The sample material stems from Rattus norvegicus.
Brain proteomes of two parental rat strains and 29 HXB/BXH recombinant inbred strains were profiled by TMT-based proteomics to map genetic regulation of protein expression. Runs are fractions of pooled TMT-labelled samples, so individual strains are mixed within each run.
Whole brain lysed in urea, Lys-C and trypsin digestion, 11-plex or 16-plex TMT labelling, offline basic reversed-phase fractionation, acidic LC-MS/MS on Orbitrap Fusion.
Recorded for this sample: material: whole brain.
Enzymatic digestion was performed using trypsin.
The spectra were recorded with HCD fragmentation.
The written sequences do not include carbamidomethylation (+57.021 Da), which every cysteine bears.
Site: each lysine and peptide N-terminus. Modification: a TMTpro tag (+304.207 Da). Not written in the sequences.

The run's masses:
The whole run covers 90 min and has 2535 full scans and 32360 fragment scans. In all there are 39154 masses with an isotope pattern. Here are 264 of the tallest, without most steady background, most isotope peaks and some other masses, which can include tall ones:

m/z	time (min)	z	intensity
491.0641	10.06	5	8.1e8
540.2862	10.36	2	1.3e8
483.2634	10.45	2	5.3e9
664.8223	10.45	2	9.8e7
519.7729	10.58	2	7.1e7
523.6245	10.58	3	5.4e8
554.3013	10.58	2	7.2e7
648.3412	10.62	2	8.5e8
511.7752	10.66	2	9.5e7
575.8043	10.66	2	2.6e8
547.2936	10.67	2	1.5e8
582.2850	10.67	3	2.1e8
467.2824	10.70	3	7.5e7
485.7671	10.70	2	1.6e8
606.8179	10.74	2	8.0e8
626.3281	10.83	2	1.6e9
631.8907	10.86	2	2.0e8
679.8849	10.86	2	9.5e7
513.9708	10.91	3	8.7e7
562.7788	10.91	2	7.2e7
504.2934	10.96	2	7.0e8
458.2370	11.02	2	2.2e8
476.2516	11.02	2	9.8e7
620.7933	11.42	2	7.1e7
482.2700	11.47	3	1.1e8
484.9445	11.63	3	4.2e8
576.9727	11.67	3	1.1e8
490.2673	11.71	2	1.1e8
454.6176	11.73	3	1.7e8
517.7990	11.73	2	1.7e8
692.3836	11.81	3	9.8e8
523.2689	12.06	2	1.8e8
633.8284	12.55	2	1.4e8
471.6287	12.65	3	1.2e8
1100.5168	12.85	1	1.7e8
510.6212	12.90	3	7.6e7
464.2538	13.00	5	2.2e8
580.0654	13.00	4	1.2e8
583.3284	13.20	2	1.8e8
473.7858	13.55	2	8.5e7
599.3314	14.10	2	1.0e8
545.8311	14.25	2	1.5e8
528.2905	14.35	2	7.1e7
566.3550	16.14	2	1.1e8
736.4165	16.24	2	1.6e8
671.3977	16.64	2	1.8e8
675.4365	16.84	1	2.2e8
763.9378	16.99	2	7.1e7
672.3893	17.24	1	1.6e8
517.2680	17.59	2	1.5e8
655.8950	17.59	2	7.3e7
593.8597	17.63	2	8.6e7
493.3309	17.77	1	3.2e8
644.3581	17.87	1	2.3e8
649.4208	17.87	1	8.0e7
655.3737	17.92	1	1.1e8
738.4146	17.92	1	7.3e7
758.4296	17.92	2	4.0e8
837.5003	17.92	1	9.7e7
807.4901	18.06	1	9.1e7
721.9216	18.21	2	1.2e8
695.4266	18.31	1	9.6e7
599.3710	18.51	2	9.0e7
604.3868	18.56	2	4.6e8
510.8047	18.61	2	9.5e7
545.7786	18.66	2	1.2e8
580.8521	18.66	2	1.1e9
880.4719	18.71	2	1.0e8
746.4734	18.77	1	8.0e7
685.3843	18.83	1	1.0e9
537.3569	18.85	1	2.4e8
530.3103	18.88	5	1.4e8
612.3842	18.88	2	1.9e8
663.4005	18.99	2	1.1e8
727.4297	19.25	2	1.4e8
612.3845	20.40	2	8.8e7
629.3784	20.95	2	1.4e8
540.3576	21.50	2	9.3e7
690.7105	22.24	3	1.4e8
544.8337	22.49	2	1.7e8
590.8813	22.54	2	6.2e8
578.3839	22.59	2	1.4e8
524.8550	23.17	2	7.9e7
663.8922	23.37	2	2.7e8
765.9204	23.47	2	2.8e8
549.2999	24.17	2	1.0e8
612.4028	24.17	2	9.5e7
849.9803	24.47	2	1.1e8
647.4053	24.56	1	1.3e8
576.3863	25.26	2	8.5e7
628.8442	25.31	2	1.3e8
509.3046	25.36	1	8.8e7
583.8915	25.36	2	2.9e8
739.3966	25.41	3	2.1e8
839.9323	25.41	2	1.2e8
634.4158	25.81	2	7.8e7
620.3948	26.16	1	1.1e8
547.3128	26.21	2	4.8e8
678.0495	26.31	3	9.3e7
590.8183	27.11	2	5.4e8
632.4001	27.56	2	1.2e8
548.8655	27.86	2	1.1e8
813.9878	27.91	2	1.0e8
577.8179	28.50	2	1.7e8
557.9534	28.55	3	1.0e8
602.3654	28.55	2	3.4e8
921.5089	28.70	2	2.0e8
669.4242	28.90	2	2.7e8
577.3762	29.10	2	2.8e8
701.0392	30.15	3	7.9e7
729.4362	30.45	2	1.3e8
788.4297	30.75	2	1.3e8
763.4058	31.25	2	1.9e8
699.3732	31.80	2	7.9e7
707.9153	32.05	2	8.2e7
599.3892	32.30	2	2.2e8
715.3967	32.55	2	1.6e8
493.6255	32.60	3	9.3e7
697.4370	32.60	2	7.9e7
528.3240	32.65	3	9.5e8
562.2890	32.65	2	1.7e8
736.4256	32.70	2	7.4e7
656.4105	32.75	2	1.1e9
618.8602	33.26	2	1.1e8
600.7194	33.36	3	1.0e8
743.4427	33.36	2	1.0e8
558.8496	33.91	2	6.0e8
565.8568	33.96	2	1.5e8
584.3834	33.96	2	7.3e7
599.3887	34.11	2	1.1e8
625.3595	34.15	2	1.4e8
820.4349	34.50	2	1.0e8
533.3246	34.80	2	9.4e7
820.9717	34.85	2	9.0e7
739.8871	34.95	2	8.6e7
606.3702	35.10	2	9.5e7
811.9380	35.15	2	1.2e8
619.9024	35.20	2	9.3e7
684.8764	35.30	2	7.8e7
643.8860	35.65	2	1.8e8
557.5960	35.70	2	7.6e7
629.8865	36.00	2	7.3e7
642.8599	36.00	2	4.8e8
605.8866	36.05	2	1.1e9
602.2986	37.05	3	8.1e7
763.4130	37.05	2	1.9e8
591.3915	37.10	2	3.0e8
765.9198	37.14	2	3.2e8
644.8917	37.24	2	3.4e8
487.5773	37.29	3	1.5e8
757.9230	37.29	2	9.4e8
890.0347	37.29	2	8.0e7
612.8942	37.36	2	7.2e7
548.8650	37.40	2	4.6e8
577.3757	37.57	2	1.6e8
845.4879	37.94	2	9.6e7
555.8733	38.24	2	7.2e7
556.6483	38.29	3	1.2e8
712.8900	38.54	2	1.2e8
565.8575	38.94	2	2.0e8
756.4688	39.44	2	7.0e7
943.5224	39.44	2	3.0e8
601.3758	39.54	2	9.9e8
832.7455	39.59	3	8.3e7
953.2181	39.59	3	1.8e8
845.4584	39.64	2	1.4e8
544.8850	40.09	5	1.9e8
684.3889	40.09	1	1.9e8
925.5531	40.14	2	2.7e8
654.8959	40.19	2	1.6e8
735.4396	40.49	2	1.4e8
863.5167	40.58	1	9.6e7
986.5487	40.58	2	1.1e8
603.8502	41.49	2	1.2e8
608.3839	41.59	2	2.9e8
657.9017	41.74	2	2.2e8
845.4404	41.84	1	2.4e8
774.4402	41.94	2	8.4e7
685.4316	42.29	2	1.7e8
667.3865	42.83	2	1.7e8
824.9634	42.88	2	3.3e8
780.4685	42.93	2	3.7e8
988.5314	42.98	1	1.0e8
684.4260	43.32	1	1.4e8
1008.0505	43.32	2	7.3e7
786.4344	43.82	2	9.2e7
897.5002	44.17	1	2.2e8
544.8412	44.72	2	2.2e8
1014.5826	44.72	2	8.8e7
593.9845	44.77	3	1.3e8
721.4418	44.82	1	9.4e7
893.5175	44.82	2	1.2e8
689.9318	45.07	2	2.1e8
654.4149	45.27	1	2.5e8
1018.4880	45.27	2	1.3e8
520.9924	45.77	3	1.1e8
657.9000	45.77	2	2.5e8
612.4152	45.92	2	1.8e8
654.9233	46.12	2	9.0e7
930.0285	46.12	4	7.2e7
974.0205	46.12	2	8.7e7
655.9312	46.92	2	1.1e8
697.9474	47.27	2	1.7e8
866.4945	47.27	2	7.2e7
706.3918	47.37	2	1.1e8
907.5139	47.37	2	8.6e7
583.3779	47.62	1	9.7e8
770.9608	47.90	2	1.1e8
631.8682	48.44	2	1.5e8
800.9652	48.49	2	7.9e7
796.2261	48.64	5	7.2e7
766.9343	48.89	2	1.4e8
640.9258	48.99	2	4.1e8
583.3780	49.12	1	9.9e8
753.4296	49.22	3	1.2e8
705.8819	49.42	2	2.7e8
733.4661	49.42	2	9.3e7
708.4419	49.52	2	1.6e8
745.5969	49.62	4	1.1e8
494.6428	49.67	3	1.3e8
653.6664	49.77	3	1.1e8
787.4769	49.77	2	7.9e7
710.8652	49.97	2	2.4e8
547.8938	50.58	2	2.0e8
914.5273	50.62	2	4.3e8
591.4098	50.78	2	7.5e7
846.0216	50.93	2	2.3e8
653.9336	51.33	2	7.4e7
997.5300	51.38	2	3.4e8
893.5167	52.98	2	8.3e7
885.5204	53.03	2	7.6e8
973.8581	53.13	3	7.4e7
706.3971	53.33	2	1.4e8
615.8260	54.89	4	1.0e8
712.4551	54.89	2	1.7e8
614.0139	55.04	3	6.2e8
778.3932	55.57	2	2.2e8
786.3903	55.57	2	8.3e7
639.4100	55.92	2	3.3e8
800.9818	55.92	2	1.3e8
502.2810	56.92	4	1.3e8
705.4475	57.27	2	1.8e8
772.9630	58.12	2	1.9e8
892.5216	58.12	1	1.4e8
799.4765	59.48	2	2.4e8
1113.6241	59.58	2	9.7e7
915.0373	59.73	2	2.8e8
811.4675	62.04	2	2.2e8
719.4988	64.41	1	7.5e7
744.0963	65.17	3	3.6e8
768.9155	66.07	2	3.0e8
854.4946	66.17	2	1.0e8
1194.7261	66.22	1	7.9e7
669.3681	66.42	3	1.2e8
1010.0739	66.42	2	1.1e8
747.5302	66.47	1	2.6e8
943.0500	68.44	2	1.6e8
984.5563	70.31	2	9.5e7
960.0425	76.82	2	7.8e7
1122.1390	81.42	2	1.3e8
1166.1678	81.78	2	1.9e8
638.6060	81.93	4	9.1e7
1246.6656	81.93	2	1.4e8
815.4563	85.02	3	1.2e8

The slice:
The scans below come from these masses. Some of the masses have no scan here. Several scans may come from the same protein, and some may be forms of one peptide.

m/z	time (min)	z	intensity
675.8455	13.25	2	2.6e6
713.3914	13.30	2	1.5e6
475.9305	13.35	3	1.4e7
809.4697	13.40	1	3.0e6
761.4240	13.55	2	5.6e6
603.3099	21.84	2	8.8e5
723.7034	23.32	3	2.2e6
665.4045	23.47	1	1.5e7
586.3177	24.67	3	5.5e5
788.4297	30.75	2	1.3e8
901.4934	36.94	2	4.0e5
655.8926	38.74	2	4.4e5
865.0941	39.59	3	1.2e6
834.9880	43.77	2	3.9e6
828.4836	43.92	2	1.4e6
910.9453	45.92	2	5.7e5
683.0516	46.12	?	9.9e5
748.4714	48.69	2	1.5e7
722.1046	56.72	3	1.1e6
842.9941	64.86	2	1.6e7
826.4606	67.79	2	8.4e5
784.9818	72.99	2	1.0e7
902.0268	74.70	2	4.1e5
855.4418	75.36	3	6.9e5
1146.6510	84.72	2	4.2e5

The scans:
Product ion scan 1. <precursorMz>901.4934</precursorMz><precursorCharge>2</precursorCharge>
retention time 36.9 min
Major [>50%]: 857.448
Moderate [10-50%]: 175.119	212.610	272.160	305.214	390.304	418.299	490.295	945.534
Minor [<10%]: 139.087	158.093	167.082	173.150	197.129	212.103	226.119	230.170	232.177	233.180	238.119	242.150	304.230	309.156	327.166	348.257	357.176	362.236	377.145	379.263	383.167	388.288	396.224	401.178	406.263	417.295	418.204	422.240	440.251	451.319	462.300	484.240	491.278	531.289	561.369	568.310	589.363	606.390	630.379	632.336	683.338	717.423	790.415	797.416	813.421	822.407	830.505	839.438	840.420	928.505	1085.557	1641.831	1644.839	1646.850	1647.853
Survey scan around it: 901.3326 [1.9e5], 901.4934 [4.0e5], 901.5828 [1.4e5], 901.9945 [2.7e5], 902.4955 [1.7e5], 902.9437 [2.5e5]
First choice: GQVQLDPQTLQDR, 0.99
Labelled peaks: [(857.448, "y7"), (175.119, "y1"), (490.295, "b2"), (945.534, "b6"), (305.214, "whole tag"), (362.236, "b1"), (717.423, "b4"), (589.363, "b3"), (839.438, "y7-H2O"), (327.166, "PQT internal"), (683.338, "PQTLQD internal"), (226.119, "PQ internal"), (561.369, "a3"), (309.156, "PQT-H2O internal"), (840.420, "y7-NH3"), (462.300, "a2"), (830.505, "b5"), (418.204, "y3"), (401.178, "y3-NH3"), (928.505, "b6-NH3"), (242.150, "QL internal"), (357.176, "QLD internal"), (531.289, "y4"), (440.251, "PQTL internal"), (632.336, "y5"), (568.310, "PQTLQ internal"), (158.093, "y1-NH3"), (1085.557, "y9")]

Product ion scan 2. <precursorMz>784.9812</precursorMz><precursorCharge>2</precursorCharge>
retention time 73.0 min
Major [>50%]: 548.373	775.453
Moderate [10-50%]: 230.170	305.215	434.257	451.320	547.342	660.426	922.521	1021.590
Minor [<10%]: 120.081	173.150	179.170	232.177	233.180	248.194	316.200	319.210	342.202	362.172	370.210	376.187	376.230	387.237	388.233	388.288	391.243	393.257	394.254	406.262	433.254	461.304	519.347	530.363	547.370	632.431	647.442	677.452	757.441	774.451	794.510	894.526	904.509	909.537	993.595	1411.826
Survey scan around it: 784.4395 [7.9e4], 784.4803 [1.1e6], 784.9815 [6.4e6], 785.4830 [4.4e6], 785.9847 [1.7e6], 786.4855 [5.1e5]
First choice: ELLDFVPK, 0.99
Labelled peaks: [(548.373, "y2"), (775.453, "b4"), (434.257, "b1"), (922.521, "b5"), (547.342, "b2"), (451.320, "y1"), (1021.590, "b6"), (660.426, "b3"), (305.215, "whole tag"), (894.526, "a5"), (406.262, "a1"), (519.347, "a2"), (647.442, "y3"), (993.595, "a6"), (794.510, "y4"), (120.081, "F immonium"), (342.202, "LLD internal"), (632.431, "a3"), (530.363, "y2-H2O"), (376.187, "LDF internal"), (909.537, "y5"), (757.441, "b4-H2O"), (904.509, "b5-H2O"), (362.172, "DFV internal")]

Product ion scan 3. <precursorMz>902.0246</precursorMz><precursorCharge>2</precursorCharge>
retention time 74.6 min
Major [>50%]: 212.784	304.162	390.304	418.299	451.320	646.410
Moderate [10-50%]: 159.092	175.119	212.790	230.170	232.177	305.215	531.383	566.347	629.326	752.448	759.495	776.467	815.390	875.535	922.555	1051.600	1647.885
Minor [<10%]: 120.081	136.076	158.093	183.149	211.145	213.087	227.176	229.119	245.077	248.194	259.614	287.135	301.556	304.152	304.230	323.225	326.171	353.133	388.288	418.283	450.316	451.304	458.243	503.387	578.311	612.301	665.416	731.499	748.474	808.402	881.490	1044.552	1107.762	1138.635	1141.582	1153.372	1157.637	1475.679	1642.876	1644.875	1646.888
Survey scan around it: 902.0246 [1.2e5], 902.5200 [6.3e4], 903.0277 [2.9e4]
First choice: LLDLYESVDK, 0.99
Labelled peaks: [(418.299, "b1"), (646.410, "b3"), (451.320, "y1"), (390.304, "a1"), (305.215, "whole tag"), (531.383, "b2"), (566.347, "y2"), (759.495, "b4"), (752.448, "y4"), (922.555, "b5"), (1051.600, "b6"), (881.490, "y5"), (136.076, "Y immonium"), (665.416, "y3"), (731.499, "a4"), (1044.552, "y6"), (1157.637, "y7"), (229.119, "LD internal"), (503.387, "a2"), (1138.635, "b7")]

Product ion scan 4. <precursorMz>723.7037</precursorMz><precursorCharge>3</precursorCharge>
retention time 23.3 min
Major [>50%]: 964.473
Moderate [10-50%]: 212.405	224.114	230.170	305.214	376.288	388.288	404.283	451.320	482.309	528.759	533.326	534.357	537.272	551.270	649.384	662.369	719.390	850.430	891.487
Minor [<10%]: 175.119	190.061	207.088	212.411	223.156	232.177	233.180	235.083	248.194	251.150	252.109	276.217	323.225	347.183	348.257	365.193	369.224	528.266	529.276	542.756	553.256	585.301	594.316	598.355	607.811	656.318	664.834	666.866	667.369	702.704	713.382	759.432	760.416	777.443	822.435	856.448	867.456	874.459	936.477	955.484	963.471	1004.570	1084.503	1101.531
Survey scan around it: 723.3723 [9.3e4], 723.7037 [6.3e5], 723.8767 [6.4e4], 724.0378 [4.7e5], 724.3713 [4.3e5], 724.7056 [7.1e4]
First choice: VEEGMNHINQDM[+15.9949]K, 0.99
Labelled peaks: [(964.473, "b6"), (719.390, "b4"), (534.357, "y2-CH4SO"), (850.430, "b5"), (404.283, "b1"), (451.320, "y1"), (891.487, "y5-CH4SO"), (551.270, "b7^2+"), (533.326, "b2"), (305.214, "whole tag"), (649.384, "y3-CH4SO"), (662.369, "b3"), (376.288, "a1"), (224.114, "NH-CO internal"), (598.355, "y2"), (822.435, "a5"), (223.156, "HI-CO internal"), (936.477, "a6"), (1101.531, "b7"), (542.756, "b7-NH3^2+"), (777.443, "y4-CH4SO"), (955.484, "y5"), (1004.570, "y6-CH4SO"), (252.109, "NH internal"), (664.834, "b9^2+"), (713.382, "y3"), (251.150, "HI internal"), (594.316, "y7-H2O^2+"), (365.193, "NHI internal"), (1084.503, "b7-NH3"), (656.318, "b9-NH3^2+"), (607.811, "b8^2+")]

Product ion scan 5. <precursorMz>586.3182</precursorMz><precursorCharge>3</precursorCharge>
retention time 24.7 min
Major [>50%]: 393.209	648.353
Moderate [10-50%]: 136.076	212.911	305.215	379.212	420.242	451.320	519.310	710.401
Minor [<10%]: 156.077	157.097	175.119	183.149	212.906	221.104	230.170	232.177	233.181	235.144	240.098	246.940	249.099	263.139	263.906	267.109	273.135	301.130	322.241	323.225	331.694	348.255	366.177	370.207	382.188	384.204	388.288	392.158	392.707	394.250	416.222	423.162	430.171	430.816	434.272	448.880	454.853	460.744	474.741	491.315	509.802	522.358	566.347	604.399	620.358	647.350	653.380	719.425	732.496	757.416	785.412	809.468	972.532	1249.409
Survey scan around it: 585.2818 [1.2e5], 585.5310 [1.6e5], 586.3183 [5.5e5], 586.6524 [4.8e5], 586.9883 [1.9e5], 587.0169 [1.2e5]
First choice: DVEHYVGSDK, 0.99
Labelled peaks: [(648.353, "b3"), (393.209, "b4^2+"), (420.242, "b1"), (451.320, "y1"), (136.076, "Y immonium"), (710.401, "y4"), (519.310, "b2"), (305.215, "whole tag"), (785.412, "b4"), (620.358, "a3"), (809.468, "y5"), (653.380, "y3"), (566.347, "y2"), (757.416, "a4"), (366.177, "VEH internal"), (384.204, "b4-H2O^2+"), (273.135, "HY-CO internal"), (267.109, "EH internal"), (249.099, "EH-H2O internal"), (235.144, "YV-CO internal"), (474.741, "b5^2+"), (301.130, "HY internal"), (972.532, "y6"), (491.315, "a2"), (263.139, "YV internal"), (430.171, "EHY internal"), (157.097, "VG internal")]

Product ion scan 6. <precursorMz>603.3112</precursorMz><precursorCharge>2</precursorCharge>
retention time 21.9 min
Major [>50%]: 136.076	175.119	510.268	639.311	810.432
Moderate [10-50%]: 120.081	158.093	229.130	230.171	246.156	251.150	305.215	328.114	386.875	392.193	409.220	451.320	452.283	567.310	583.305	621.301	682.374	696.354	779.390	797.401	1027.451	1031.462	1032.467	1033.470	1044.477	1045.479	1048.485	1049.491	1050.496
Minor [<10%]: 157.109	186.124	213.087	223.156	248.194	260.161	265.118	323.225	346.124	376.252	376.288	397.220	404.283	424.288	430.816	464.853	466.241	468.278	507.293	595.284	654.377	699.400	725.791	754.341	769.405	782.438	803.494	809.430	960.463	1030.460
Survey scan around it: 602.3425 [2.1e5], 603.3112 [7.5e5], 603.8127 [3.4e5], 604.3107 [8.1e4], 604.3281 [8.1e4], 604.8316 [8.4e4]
First choice: FDETYAR, 0.99
Labelled peaks: [(639.311, "y5"), (175.119, "y1"), (136.076, "Y immonium"), (510.268, "y4"), (567.310, "b2"), (158.093, "y1-NH3"), (696.354, "b3"), (797.401, "b4"), (229.130, "y2-NH3"), (305.215, "whole tag"), (779.390, "b4-H2O"), (452.283, "b1"), (621.301, "y5-H2O"), (409.220, "y3"), (246.156, "y2"), (392.193, "y3-NH3"), (120.081, "F immonium"), (328.114, "DET-H2O internal"), (754.341, "y6"), (769.405, "a4"), (346.124, "DET internal"), (424.288, "a1"), (265.118, "TY internal"), (157.109, "y1-H2O"), (960.463, "b5")]

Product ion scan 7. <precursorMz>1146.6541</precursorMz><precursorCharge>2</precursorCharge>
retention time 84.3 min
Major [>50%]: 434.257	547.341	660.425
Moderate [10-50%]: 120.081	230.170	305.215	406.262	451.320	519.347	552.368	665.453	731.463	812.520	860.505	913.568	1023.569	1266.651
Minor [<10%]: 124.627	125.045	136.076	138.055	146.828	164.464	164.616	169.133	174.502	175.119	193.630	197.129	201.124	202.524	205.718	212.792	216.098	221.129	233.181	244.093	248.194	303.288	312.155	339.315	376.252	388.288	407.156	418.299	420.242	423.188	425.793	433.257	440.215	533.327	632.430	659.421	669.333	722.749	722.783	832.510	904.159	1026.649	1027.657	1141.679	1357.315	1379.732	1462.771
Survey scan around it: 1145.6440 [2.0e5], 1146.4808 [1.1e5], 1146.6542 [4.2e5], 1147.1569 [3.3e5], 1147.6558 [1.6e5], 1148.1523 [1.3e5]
First choice: ELLAEYQDLTFLTK, 0.99
Labelled peaks: [(434.257, "b1"), (547.341, "b2"), (660.425, "b3"), (860.505, "b5"), (451.320, "y1"), (552.368, "y2"), (731.463, "b4"), (305.215, "whole tag"), (1266.651, "b8"), (665.453, "y3"), (406.262, "a1"), (519.347, "a2"), (1023.569, "b6"), (120.081, "F immonium"), (913.568, "y5"), (812.520, "y4"), (632.430, "a3"), (136.076, "Y immonium"), (1379.732, "b9"), (407.156, "YQD internal"), (1027.657, "y6 13C"), (1026.649, "y6"), (244.093, "QD internal"), (832.510, "a5"), (1462.771, "b10-H2O"), (1141.679, "y7"), (216.098, "QD-CO internal")]

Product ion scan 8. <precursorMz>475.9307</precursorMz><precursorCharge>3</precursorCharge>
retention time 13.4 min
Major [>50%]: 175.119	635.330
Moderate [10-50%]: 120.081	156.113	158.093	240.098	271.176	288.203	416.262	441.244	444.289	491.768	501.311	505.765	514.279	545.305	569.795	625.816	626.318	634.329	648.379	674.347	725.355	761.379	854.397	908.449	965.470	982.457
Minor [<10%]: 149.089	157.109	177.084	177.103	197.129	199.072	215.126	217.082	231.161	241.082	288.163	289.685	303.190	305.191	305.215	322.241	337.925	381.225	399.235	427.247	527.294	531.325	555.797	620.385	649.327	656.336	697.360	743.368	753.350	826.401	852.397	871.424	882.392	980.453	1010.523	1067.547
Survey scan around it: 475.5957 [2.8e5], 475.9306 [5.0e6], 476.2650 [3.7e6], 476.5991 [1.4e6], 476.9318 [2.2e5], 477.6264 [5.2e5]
First choice: RGFSEEQLR, 0.99
Labelled peaks: [(175.119, "y1"), (965.470, "y8"), (545.305, "y4"), (120.081, "F immonium"), (158.093, "y1-NH3"), (761.379, "y6"), (501.311, "b2-NH3"), (416.262, "y3"), (505.765, "b6^2+"), (569.795, "b7^2+"), (674.347, "y5"), (648.379, "b3-NH3"), (288.203, "y2"), (271.176, "y2-NH3"), (441.244, "b5^2+"), (908.449, "y7"), (527.294, "y4-H2O"), (305.215, "whole tag"), (217.082, "SE internal"), (656.336, "y5-H2O"), (743.368, "y6-H2O"), (157.109, "y1-H2O"), (199.072, "SE-H2O internal"), (231.161, "b1^2+"), (399.235, "y3-NH3"), (1010.523, "b6")]

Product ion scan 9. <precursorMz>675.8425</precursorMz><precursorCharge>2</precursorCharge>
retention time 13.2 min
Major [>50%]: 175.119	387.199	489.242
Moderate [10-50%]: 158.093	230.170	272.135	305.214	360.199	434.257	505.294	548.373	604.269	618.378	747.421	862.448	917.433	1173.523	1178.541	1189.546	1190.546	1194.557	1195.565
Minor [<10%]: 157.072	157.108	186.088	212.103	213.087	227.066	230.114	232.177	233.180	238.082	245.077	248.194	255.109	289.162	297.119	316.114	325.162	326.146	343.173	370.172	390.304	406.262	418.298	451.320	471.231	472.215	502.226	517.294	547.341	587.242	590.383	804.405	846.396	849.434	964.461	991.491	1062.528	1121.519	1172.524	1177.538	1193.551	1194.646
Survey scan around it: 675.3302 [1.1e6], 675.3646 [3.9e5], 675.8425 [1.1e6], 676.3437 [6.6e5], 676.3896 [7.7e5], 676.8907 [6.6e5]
First choice: EALEDEANR, 0.99
Labelled peaks: [(489.242, "y4"), (175.119, "y1"), (360.199, "y3"), (862.448, "b5"), (917.433, "y8"), (434.257, "b1"), (604.269, "y5"), (505.294, "b2"), (618.378, "b3"), (158.093, "y1-NH3"), (272.135, "y2-NH3"), (305.214, "whole tag"), (747.421, "b4"), (471.231, "y4-H2O"), (245.077, "ED internal"), (991.491, "b6"), (343.173, "y3-NH3"), (472.215, "y4-NH3"), (406.262, "a1"), (587.242, "y5-NH3"), (289.162, "y2"), (846.396, "y7"), (157.108, "y1-H2O"), (227.066, "ED-H2O internal"), (1062.528, "b7"), (316.114, "DEA internal"), (186.088, "AN internal"), (590.383, "a3")]

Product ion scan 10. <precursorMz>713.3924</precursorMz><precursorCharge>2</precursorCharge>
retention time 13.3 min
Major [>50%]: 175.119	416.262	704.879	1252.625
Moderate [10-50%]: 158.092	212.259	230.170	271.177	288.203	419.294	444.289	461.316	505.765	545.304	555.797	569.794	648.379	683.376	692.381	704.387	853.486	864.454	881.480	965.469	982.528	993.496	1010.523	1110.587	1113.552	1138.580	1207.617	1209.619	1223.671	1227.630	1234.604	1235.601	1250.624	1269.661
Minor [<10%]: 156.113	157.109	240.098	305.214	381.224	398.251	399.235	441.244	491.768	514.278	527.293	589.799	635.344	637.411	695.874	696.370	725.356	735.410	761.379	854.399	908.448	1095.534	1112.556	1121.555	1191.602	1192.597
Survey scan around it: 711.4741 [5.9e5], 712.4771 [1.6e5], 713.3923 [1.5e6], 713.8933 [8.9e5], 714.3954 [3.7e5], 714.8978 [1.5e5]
The same neutral mass as scan 8, at another charge and at about the same time. The peaks in common include scan 8's b7^2+, y1, y2, y3, y4, y6, y7 and y8.
First choice: RGFSEEQLR, 0.99
Labelled peaks: [(175.119, "y1"), (704.879, "precursor-NH3^2+"), (416.262, "y3"), (545.304, "y4"), (965.469, "y8"), (569.794, "b7^2+"), (1010.523, "b6"), (158.092, "y1-NH3"), (853.486, "a5"), (505.765, "b6^2+"), (881.480, "b5"), (1138.580, "b7"), (461.316, "b1"), (704.387, "precursor-H2O^2+"), (982.528, "a6"), (864.454, "b5-NH3"), (271.177, "y2-NH3"), (1110.587, "a7"), (288.203, "y2"), (648.379, "b3-NH3"), (993.496, "b6-NH3"), (735.410, "b4-NH3"), (441.244, "b5^2+"), (1121.555, "b7-NH3"), (305.214, "whole tag"), (398.251, "y3-H2O"), (527.293, "y4-H2O"), (157.109, "y1-H2O"), (761.379, "y6"), (399.235, "y3-NH3"), (637.411, "a3"), (908.448, "y7")]

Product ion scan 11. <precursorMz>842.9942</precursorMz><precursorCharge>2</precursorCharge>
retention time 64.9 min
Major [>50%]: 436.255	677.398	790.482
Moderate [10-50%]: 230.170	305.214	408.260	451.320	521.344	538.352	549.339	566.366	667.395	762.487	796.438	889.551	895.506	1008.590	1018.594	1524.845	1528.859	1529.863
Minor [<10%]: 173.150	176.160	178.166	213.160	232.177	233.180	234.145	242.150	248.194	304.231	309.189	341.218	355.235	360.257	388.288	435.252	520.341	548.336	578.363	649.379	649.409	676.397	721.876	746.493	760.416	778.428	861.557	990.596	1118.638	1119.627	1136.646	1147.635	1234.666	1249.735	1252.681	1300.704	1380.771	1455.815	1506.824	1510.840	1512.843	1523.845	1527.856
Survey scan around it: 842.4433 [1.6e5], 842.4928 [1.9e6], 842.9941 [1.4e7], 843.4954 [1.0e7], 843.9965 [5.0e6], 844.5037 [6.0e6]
First choice: MLQLVEESK, 0.99
Labelled peaks: [(436.255, "b1"), (677.398, "b3"), (790.482, "b4"), (549.339, "b2"), (305.214, "whole tag"), (538.352, "y2"), (408.260, "a1"), (796.438, "y4"), (889.551, "b5"), (451.320, "y1"), (667.395, "y3"), (1018.594, "b6"), (895.506, "y5"), (762.487, "a4"), (1008.590, "y6"), (521.344, "a2"), (1147.635, "b7"), (242.150, "LQ internal"), (649.409, "a3"), (778.428, "y4-H2O"), (861.557, "a5"), (1249.735, "y8"), (1119.627, "y7-NH3"), (1136.646, "y7"), (649.379, "y3-H2O"), (1234.666, "b8"), (355.235, "LQL internal"), (990.596, "a6"), (520.341, "y2-H2O"), (213.160, "LV internal"), (1118.638, "y7-H2O"), (341.218, "QLV internal")]

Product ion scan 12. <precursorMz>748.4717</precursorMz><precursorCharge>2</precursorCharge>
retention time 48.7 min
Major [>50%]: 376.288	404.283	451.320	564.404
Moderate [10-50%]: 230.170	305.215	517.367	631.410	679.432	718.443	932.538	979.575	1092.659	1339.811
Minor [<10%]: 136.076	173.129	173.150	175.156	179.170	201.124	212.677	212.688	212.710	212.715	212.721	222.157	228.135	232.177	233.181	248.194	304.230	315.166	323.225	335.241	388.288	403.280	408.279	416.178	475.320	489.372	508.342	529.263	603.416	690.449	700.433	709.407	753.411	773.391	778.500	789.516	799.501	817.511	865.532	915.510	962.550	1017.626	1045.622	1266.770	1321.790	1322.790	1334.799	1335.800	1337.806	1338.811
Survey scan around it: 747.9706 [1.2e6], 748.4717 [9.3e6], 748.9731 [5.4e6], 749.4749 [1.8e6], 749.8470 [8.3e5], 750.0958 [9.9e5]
First choice: VINSVDIK, 0.99
Labelled peaks: [(404.283, "b1"), (451.320, "y1"), (564.404, "y2"), (376.288, "a1"), (932.538, "b6"), (305.215, "whole tag"), (517.367, "b2"), (679.432, "y3"), (631.410, "b3"), (718.443, "b4"), (979.575, "y6"), (1092.659, "y7"), (1045.622, "b7"), (865.532, "y5"), (817.511, "b5"), (700.433, "b4-H2O"), (778.500, "y4"), (799.501, "b5-H2O"), (789.516, "a5"), (489.372, "a2"), (690.449, "a4"), (915.510, "b6-NH3"), (416.178, "NSVD internal"), (603.416, "a3"), (228.135, "IN internal"), (962.550, "y6-NH3"), (315.166, "INS internal"), (1017.626, "a7")]

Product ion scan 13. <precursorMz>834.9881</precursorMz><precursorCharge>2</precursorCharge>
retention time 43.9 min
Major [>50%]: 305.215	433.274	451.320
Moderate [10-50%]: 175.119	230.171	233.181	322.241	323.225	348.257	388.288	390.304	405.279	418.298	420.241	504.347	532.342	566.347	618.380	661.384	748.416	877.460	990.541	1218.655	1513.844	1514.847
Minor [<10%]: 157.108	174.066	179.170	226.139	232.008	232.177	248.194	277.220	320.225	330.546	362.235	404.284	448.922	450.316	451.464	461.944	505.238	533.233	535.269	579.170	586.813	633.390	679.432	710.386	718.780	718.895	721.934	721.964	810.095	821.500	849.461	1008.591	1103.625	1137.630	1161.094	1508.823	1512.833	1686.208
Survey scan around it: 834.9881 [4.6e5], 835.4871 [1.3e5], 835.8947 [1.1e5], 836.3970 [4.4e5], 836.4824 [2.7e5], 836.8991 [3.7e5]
First choice: QVESELIDK, 0.99
Labelled peaks: [(451.320, "y1"), (305.215, "whole tag"), (433.274, "b1"), (877.460, "b5"), (661.384, "b3"), (990.541, "b6"), (566.347, "y2"), (405.279, "a1"), (532.342, "b2"), (504.347, "a2"), (748.416, "b4"), (1218.655, "b8"), (679.432, "y3"), (1008.591, "y6"), (849.461, "a5"), (1103.625, "b7"), (633.390, "a3"), (1137.630, "y7")]

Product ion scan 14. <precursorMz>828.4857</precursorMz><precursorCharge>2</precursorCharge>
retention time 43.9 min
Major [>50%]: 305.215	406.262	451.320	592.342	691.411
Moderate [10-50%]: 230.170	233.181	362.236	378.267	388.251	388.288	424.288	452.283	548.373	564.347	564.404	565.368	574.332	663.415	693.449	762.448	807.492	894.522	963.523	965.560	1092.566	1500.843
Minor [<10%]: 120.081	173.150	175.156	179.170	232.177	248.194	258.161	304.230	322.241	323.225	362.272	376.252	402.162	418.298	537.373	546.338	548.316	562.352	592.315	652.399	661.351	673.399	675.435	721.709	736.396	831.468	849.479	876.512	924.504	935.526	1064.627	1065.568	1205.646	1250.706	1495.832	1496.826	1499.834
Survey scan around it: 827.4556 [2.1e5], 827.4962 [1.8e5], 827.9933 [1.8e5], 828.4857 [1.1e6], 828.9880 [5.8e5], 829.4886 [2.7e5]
First choice: TWVASNEIK, 0.99
Labelled peaks: [(451.320, "y1"), (406.262, "b1"), (691.411, "b3"), (592.342, "b2"), (305.215, "whole tag"), (762.448, "b4"), (564.404, "y2"), (1092.566, "b7"), (564.347, "a2"), (965.560, "y6"), (894.522, "y5"), (574.332, "b2-H2O"), (663.415, "a3"), (378.267, "a1"), (693.449, "y3"), (807.492, "y4"), (963.523, "b6"), (849.479, "b5"), (1205.646, "b8"), (675.435, "y3-H2O"), (402.162, "ASNE internal"), (1064.627, "y7"), (1250.706, "y8"), (876.512, "y5-H2O"), (935.526, "a6"), (673.399, "b3-H2O"), (831.468, "b5-H2O")]

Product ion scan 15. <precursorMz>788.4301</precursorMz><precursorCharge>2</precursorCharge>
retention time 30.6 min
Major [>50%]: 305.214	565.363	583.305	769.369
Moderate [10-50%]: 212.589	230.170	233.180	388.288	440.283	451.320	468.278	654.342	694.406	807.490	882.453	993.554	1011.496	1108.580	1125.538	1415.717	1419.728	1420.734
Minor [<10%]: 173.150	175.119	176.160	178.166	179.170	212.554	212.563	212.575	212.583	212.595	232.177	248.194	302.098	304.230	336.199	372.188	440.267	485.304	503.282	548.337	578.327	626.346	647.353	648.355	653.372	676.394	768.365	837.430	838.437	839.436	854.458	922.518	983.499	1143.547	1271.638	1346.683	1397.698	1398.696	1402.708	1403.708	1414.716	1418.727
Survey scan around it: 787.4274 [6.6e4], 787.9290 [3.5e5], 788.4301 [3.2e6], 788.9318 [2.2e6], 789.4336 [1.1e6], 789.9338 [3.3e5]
First choice: YDADLENK, 0.99
Labelled peaks: [(769.369, "b4"), (583.305, "b2"), (305.214, "whole tag"), (565.363, "y2"), (451.320, "y1"), (807.490, "y4"), (468.278, "b1"), (882.453, "b5"), (440.283, "a1"), (1011.496, "b6"), (694.406, "y3"), (993.554, "y6"), (654.342, "b3"), (1125.538, "b7"), (1108.580, "y7"), (922.518, "y5"), (548.337, "y2-NH3"), (676.394, "y3-H2O"), (854.458, "a5"), (302.098, "DAD internal"), (626.346, "a3"), (983.499, "a6")]

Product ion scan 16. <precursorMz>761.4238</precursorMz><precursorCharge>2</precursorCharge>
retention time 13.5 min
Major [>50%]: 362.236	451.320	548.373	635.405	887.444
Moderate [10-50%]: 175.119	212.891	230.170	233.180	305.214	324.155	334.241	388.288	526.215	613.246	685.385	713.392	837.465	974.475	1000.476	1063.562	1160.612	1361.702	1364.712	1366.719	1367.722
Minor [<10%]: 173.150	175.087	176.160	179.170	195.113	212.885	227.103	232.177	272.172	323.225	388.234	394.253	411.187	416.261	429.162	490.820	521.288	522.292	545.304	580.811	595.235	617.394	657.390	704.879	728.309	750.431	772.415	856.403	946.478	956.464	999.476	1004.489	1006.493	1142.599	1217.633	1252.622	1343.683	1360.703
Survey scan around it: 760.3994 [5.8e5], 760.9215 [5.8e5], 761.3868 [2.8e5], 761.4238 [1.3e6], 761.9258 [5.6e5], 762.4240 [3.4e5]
First choice: GPPESDSPK, 0.99
Labelled peaks: [(548.373, "y2"), (362.236, "b1"), (635.405, "y3"), (451.320, "y1"), (887.444, "b6"), (305.214, "whole tag"), (1160.612, "y8"), (526.215, "PPESD internal"), (685.385, "b4"), (837.465, "y5"), (974.475, "b7"), (334.241, "a1"), (1063.562, "y7"), (324.155, "PPE internal"), (613.246, "PPESDS internal"), (617.394, "y3-H2O"), (657.390, "a4"), (580.811, "y8^2+"), (750.431, "y4"), (227.103, "PE internal"), (429.162, "PESD internal"), (956.464, "b7-H2O"), (411.187, "PPES internal"), (1142.599, "y8-H2O"), (772.415, "b5"), (195.113, "PP internal"), (946.478, "a7")]

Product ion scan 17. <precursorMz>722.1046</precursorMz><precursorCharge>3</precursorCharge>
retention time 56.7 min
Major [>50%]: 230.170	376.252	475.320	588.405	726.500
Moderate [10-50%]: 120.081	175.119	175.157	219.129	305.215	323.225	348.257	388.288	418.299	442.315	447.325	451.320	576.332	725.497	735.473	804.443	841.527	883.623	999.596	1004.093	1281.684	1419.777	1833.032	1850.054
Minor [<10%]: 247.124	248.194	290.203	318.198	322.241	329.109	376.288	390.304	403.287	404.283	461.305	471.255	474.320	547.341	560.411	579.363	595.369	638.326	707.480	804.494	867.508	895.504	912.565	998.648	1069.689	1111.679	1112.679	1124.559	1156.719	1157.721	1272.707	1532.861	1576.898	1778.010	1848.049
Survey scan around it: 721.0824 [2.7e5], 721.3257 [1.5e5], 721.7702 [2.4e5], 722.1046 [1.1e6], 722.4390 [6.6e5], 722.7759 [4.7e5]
First choice: AVIFCLSADKK, 0.99
Labelled peaks: [(376.252, "b1"), (475.320, "b2"), (588.405, "b3"), (305.215, "whole tag"), (451.320, "y1"), (348.257, "a1"), (735.473, "b4"), (120.081, "F immonium"), (442.315, "y2^2+"), (447.325, "a2"), (1281.684, "b9"), (883.623, "y2"), (895.504, "b5"), (560.411, "a3"), (867.508, "a5"), (1157.721, "y5 13C"), (1156.719, "y5"), (998.648, "y3"), (1576.898, "y8"), (707.480, "a4"), (1069.689, "y4")]

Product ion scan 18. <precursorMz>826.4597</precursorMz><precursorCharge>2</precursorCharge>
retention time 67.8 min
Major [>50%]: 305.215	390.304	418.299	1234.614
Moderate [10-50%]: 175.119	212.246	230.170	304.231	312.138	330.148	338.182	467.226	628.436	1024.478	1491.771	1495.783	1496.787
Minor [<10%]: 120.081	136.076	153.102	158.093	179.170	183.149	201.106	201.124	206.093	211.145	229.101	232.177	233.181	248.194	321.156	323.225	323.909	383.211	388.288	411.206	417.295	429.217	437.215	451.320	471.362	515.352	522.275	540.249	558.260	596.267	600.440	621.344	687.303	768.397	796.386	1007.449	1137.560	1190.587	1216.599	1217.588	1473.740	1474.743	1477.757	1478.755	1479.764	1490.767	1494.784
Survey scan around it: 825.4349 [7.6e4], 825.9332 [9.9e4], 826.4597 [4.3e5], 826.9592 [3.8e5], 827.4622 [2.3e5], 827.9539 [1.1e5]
First choice: IPLPMTVEEYR, 0.99
Labelled peaks: [(418.299, "b1"), (390.304, "a1"), (1234.614, "y10"), (305.215, "whole tag"), (338.182, "y2"), (175.119, "y1"), (312.138, "PMT-H2O internal"), (1024.478, "y8"), (628.436, "b3"), (467.226, "y3"), (330.148, "PMT internal"), (136.076, "Y immonium"), (158.093, "y1-NH3"), (687.303, "PMTVEE internal"), (321.156, "y2-NH3"), (201.106, "PM-CO internal"), (183.149, "PL-CO internal"), (229.101, "PM internal"), (558.260, "PMTVE internal"), (429.217, "PMTV internal"), (796.386, "y6"), (1007.449, "y8-NH3"), (211.145, "PL internal"), (201.124, "TV internal"), (515.352, "b2"), (1137.560, "y9"), (1217.588, "y10-NH3"), (596.267, "y4"), (1216.599, "y10-H2O"), (600.440, "a3")]

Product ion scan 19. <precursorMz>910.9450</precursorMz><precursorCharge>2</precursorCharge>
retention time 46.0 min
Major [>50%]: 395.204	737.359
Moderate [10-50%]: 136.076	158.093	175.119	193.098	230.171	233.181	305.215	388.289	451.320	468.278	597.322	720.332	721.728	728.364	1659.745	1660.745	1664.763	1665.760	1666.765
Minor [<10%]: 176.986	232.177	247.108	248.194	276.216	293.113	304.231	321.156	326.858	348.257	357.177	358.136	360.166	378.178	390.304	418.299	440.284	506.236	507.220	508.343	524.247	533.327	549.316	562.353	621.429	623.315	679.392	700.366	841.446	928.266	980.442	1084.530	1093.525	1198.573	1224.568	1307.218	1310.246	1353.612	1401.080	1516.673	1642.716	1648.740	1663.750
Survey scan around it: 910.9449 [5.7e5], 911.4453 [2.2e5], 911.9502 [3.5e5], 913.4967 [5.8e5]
First choice: YEMLQDNVEGYR, 0.99
Labelled peaks: [(737.359, "y6"), (395.204, "y3"), (175.119, "y1"), (305.215, "whole tag"), (597.322, "b2"), (728.364, "b3"), (136.076, "Y immonium"), (468.278, "b1"), (720.332, "y6-NH3"), (158.093, "y1-NH3"), (1084.530, "b6"), (440.284, "a1"), (841.446, "b4"), (1093.525, "y9"), (1224.568, "y10"), (700.366, "a3"), (1353.612, "y11"), (1198.573, "b7"), (357.177, "LQD internal"), (524.247, "y4"), (321.156, "y2-NH3"), (980.442, "y8"), (623.315, "y5"), (507.220, "y4-NH3"), (358.136, "QDN internal"), (506.236, "y4-H2O"), (378.178, "y3-NH3")]

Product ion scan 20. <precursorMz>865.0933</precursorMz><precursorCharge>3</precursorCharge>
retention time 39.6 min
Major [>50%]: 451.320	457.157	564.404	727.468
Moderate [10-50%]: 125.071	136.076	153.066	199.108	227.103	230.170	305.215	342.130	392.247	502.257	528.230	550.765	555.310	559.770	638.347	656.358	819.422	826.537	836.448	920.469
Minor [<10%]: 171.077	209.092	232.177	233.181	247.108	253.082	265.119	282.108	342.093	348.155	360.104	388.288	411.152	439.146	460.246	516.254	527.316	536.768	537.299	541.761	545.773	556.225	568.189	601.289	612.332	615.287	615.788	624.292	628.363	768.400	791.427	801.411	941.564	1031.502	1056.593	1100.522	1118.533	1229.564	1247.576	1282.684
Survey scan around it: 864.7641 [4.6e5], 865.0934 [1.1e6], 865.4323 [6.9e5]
First choice: SYTYM[+15.9949]ESEPEDDVYLK, 0.99
Labelled peaks: [(451.320, "y1"), (564.404, "y2"), (457.157, "PEDD internal"), (727.468, "y3"), (656.358, "b3"), (136.076, "Y immonium"), (342.130, "PED internal"), (227.103, "EP internal"), (555.310, "b2"), (305.215, "whole tag"), (199.108, "EP-CO internal"), (392.247, "b1"), (819.422, "b4"), (638.347, "b3-H2O"), (826.537, "y4"), (1118.533, "b7-CH4SO"), (1247.576, "b8-CH4SO"), (556.225, "PEDDV internal"), (791.427, "a4"), (801.411, "b4-H2O"), (247.108, "YT-H2O internal"), (527.316, "a2"), (342.093, "EDD-H2O internal"), (941.564, "y5"), (628.363, "a3"), (1282.684, "y8"), (537.299, "b2-H2O"), (265.119, "YT internal"), (209.092, "EP-H2O internal"), (1031.502, "b6-CH4SO"), (360.104, "EDD internal"), (1056.593, "y6")]

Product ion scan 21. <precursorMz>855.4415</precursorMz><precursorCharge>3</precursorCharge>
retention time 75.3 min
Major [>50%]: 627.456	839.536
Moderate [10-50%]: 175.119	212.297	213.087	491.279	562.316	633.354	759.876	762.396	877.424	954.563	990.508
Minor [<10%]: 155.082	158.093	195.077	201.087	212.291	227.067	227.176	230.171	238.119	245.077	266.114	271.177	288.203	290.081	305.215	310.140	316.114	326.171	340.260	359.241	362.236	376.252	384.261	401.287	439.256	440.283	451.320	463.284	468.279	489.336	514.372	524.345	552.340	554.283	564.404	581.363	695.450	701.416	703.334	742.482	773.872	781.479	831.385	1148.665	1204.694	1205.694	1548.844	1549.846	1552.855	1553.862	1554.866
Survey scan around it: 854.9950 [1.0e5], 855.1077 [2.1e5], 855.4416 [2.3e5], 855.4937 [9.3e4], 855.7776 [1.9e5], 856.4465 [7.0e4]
First choice: GEAAEDLCEM[+15.9949]ALDPDLLLLR, 0.90
Labelled peaks: [(839.536, "y7"), (627.456, "y5"), (877.424, "b6"), (175.119, "y1"), (562.316, "b3"), (633.354, "b4"), (491.279, "b2"), (954.563, "y8"), (213.087, "DP internal"), (990.508, "b7"), (762.396, "b5"), (326.171, "LDP internal"), (158.093, "y1-NH3"), (305.215, "whole tag"), (271.177, "y2-NH3"), (245.077, "ED internal"), (401.287, "y3"), (227.176, "LL internal"), (316.114, "AED internal"), (514.372, "y4"), (362.236, "b1"), (439.256, "PDLL internal"), (552.340, "PDLLL internal"), (463.284, "a2"), (384.261, "y3-NH3"), (201.087, "EA internal"), (290.081, "CE internal"), (227.067, "ED-H2O internal"), (742.482, "y6"), (288.203, "y2"), (340.260, "LLL internal")]

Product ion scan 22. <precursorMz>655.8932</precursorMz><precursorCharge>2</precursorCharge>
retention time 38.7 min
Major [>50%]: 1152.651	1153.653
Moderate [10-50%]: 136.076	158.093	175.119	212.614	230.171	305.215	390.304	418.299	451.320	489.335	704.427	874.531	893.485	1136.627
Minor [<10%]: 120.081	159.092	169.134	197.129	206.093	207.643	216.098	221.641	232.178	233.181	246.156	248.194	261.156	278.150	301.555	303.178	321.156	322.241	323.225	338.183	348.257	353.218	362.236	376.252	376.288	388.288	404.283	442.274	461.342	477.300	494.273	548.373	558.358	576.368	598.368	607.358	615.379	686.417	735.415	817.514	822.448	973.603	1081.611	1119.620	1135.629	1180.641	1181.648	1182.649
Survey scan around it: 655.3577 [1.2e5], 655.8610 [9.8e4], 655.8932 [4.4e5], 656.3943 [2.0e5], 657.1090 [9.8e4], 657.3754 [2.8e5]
First choice: LASQLGVYR, 0.99
Labelled peaks: [(175.119, "y1"), (305.215, "whole tag"), (418.299, "b1"), (704.427, "b4"), (136.076, "Y immonium"), (390.304, "a1"), (893.485, "y8"), (158.093, "y1-NH3"), (489.335, "b2"), (874.531, "b6"), (321.156, "y2-NH3"), (576.368, "b3"), (822.448, "y7"), (494.273, "y4"), (607.358, "y5"), (338.183, "y2"), (686.417, "b4-H2O"), (973.603, "b7"), (558.358, "b3-H2O"), (735.415, "y6"), (548.373, "a3"), (817.514, "b5"), (461.342, "a2")]

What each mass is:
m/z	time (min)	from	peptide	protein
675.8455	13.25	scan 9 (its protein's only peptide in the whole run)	EALEDEANR	Magee1 (rests on one peptide)
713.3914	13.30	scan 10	RGFSEEQLR	Tagln3
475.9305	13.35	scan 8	RGFSEEQLR	Tagln3
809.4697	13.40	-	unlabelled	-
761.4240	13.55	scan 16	GPPESDSPK	Ank1
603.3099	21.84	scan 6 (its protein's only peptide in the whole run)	FDETYAR	Entpd3 (rests on one peptide)
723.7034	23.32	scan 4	VEEGMNHINQDM[+15.9949]K	a variant or close relative of Snap25
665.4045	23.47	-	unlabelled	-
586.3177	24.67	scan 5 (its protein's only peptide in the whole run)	DVEHYVGSDK	Phf8 (rests on one peptide)
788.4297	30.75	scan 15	YDADLENK	Tagln3
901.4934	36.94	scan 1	GQVQLDPQTLQDR	Bcr
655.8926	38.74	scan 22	LASQLGVYR	Bcr
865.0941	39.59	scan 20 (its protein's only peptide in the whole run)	SYTYM[+15.9949]ESEPEDDVYLK	Mrpl1 (rests on one peptide)
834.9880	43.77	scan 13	QVESELIDK	Dock3
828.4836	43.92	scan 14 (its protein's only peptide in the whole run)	TWVASNEIK	Cnot3 (rests on one peptide)
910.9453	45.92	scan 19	YEMLQDNVEGYR	Tpr
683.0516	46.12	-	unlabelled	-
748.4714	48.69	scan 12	VINSVDIK	Wdr1
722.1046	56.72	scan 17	AVIFCLSADKK	Dstn
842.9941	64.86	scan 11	MLQLVEESK	Snap25
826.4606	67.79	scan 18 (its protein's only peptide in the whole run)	IPLPMTVEEYR	Pitpnm2 (rests on one peptide)
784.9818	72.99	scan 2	ELLDFVPK	Ank1
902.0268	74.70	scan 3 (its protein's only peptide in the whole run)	LLDLYESVDK	Skic3 (rests on one peptide)
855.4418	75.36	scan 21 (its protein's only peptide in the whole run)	GEAAEDLCEM[+15.9949]ALDPDLLLLR	Ccar2 (rests on one peptide)
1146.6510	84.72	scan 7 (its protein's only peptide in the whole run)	ELLAEYQDLTFLTK	Cib1 (rests on one peptide)

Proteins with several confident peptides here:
- Scans 1 and 22: 2 peptides of Breakpoint cluster region protein (Bcr, F1LXF1). These scans cover residues 583-591 and 1000-1012 of its 1270 residues.
- Scans 2 and 16: 2 peptides of Ankyrin 1 (Ank1, A0A8I5ZJ94). These scans cover residues 883-890 and 1798-1806 of its 1908 residues.
- Scans 4 and 11: 2 peptides of Synaptosomal-associated protein 25 (Snap25, P60881) or of its close relatives.
- Scans 8, 10 and 15: 2 peptides of Transgelin-3 (Tagln3, P37805). These scans cover residues 22-29 and 160-168 of its 199 residues.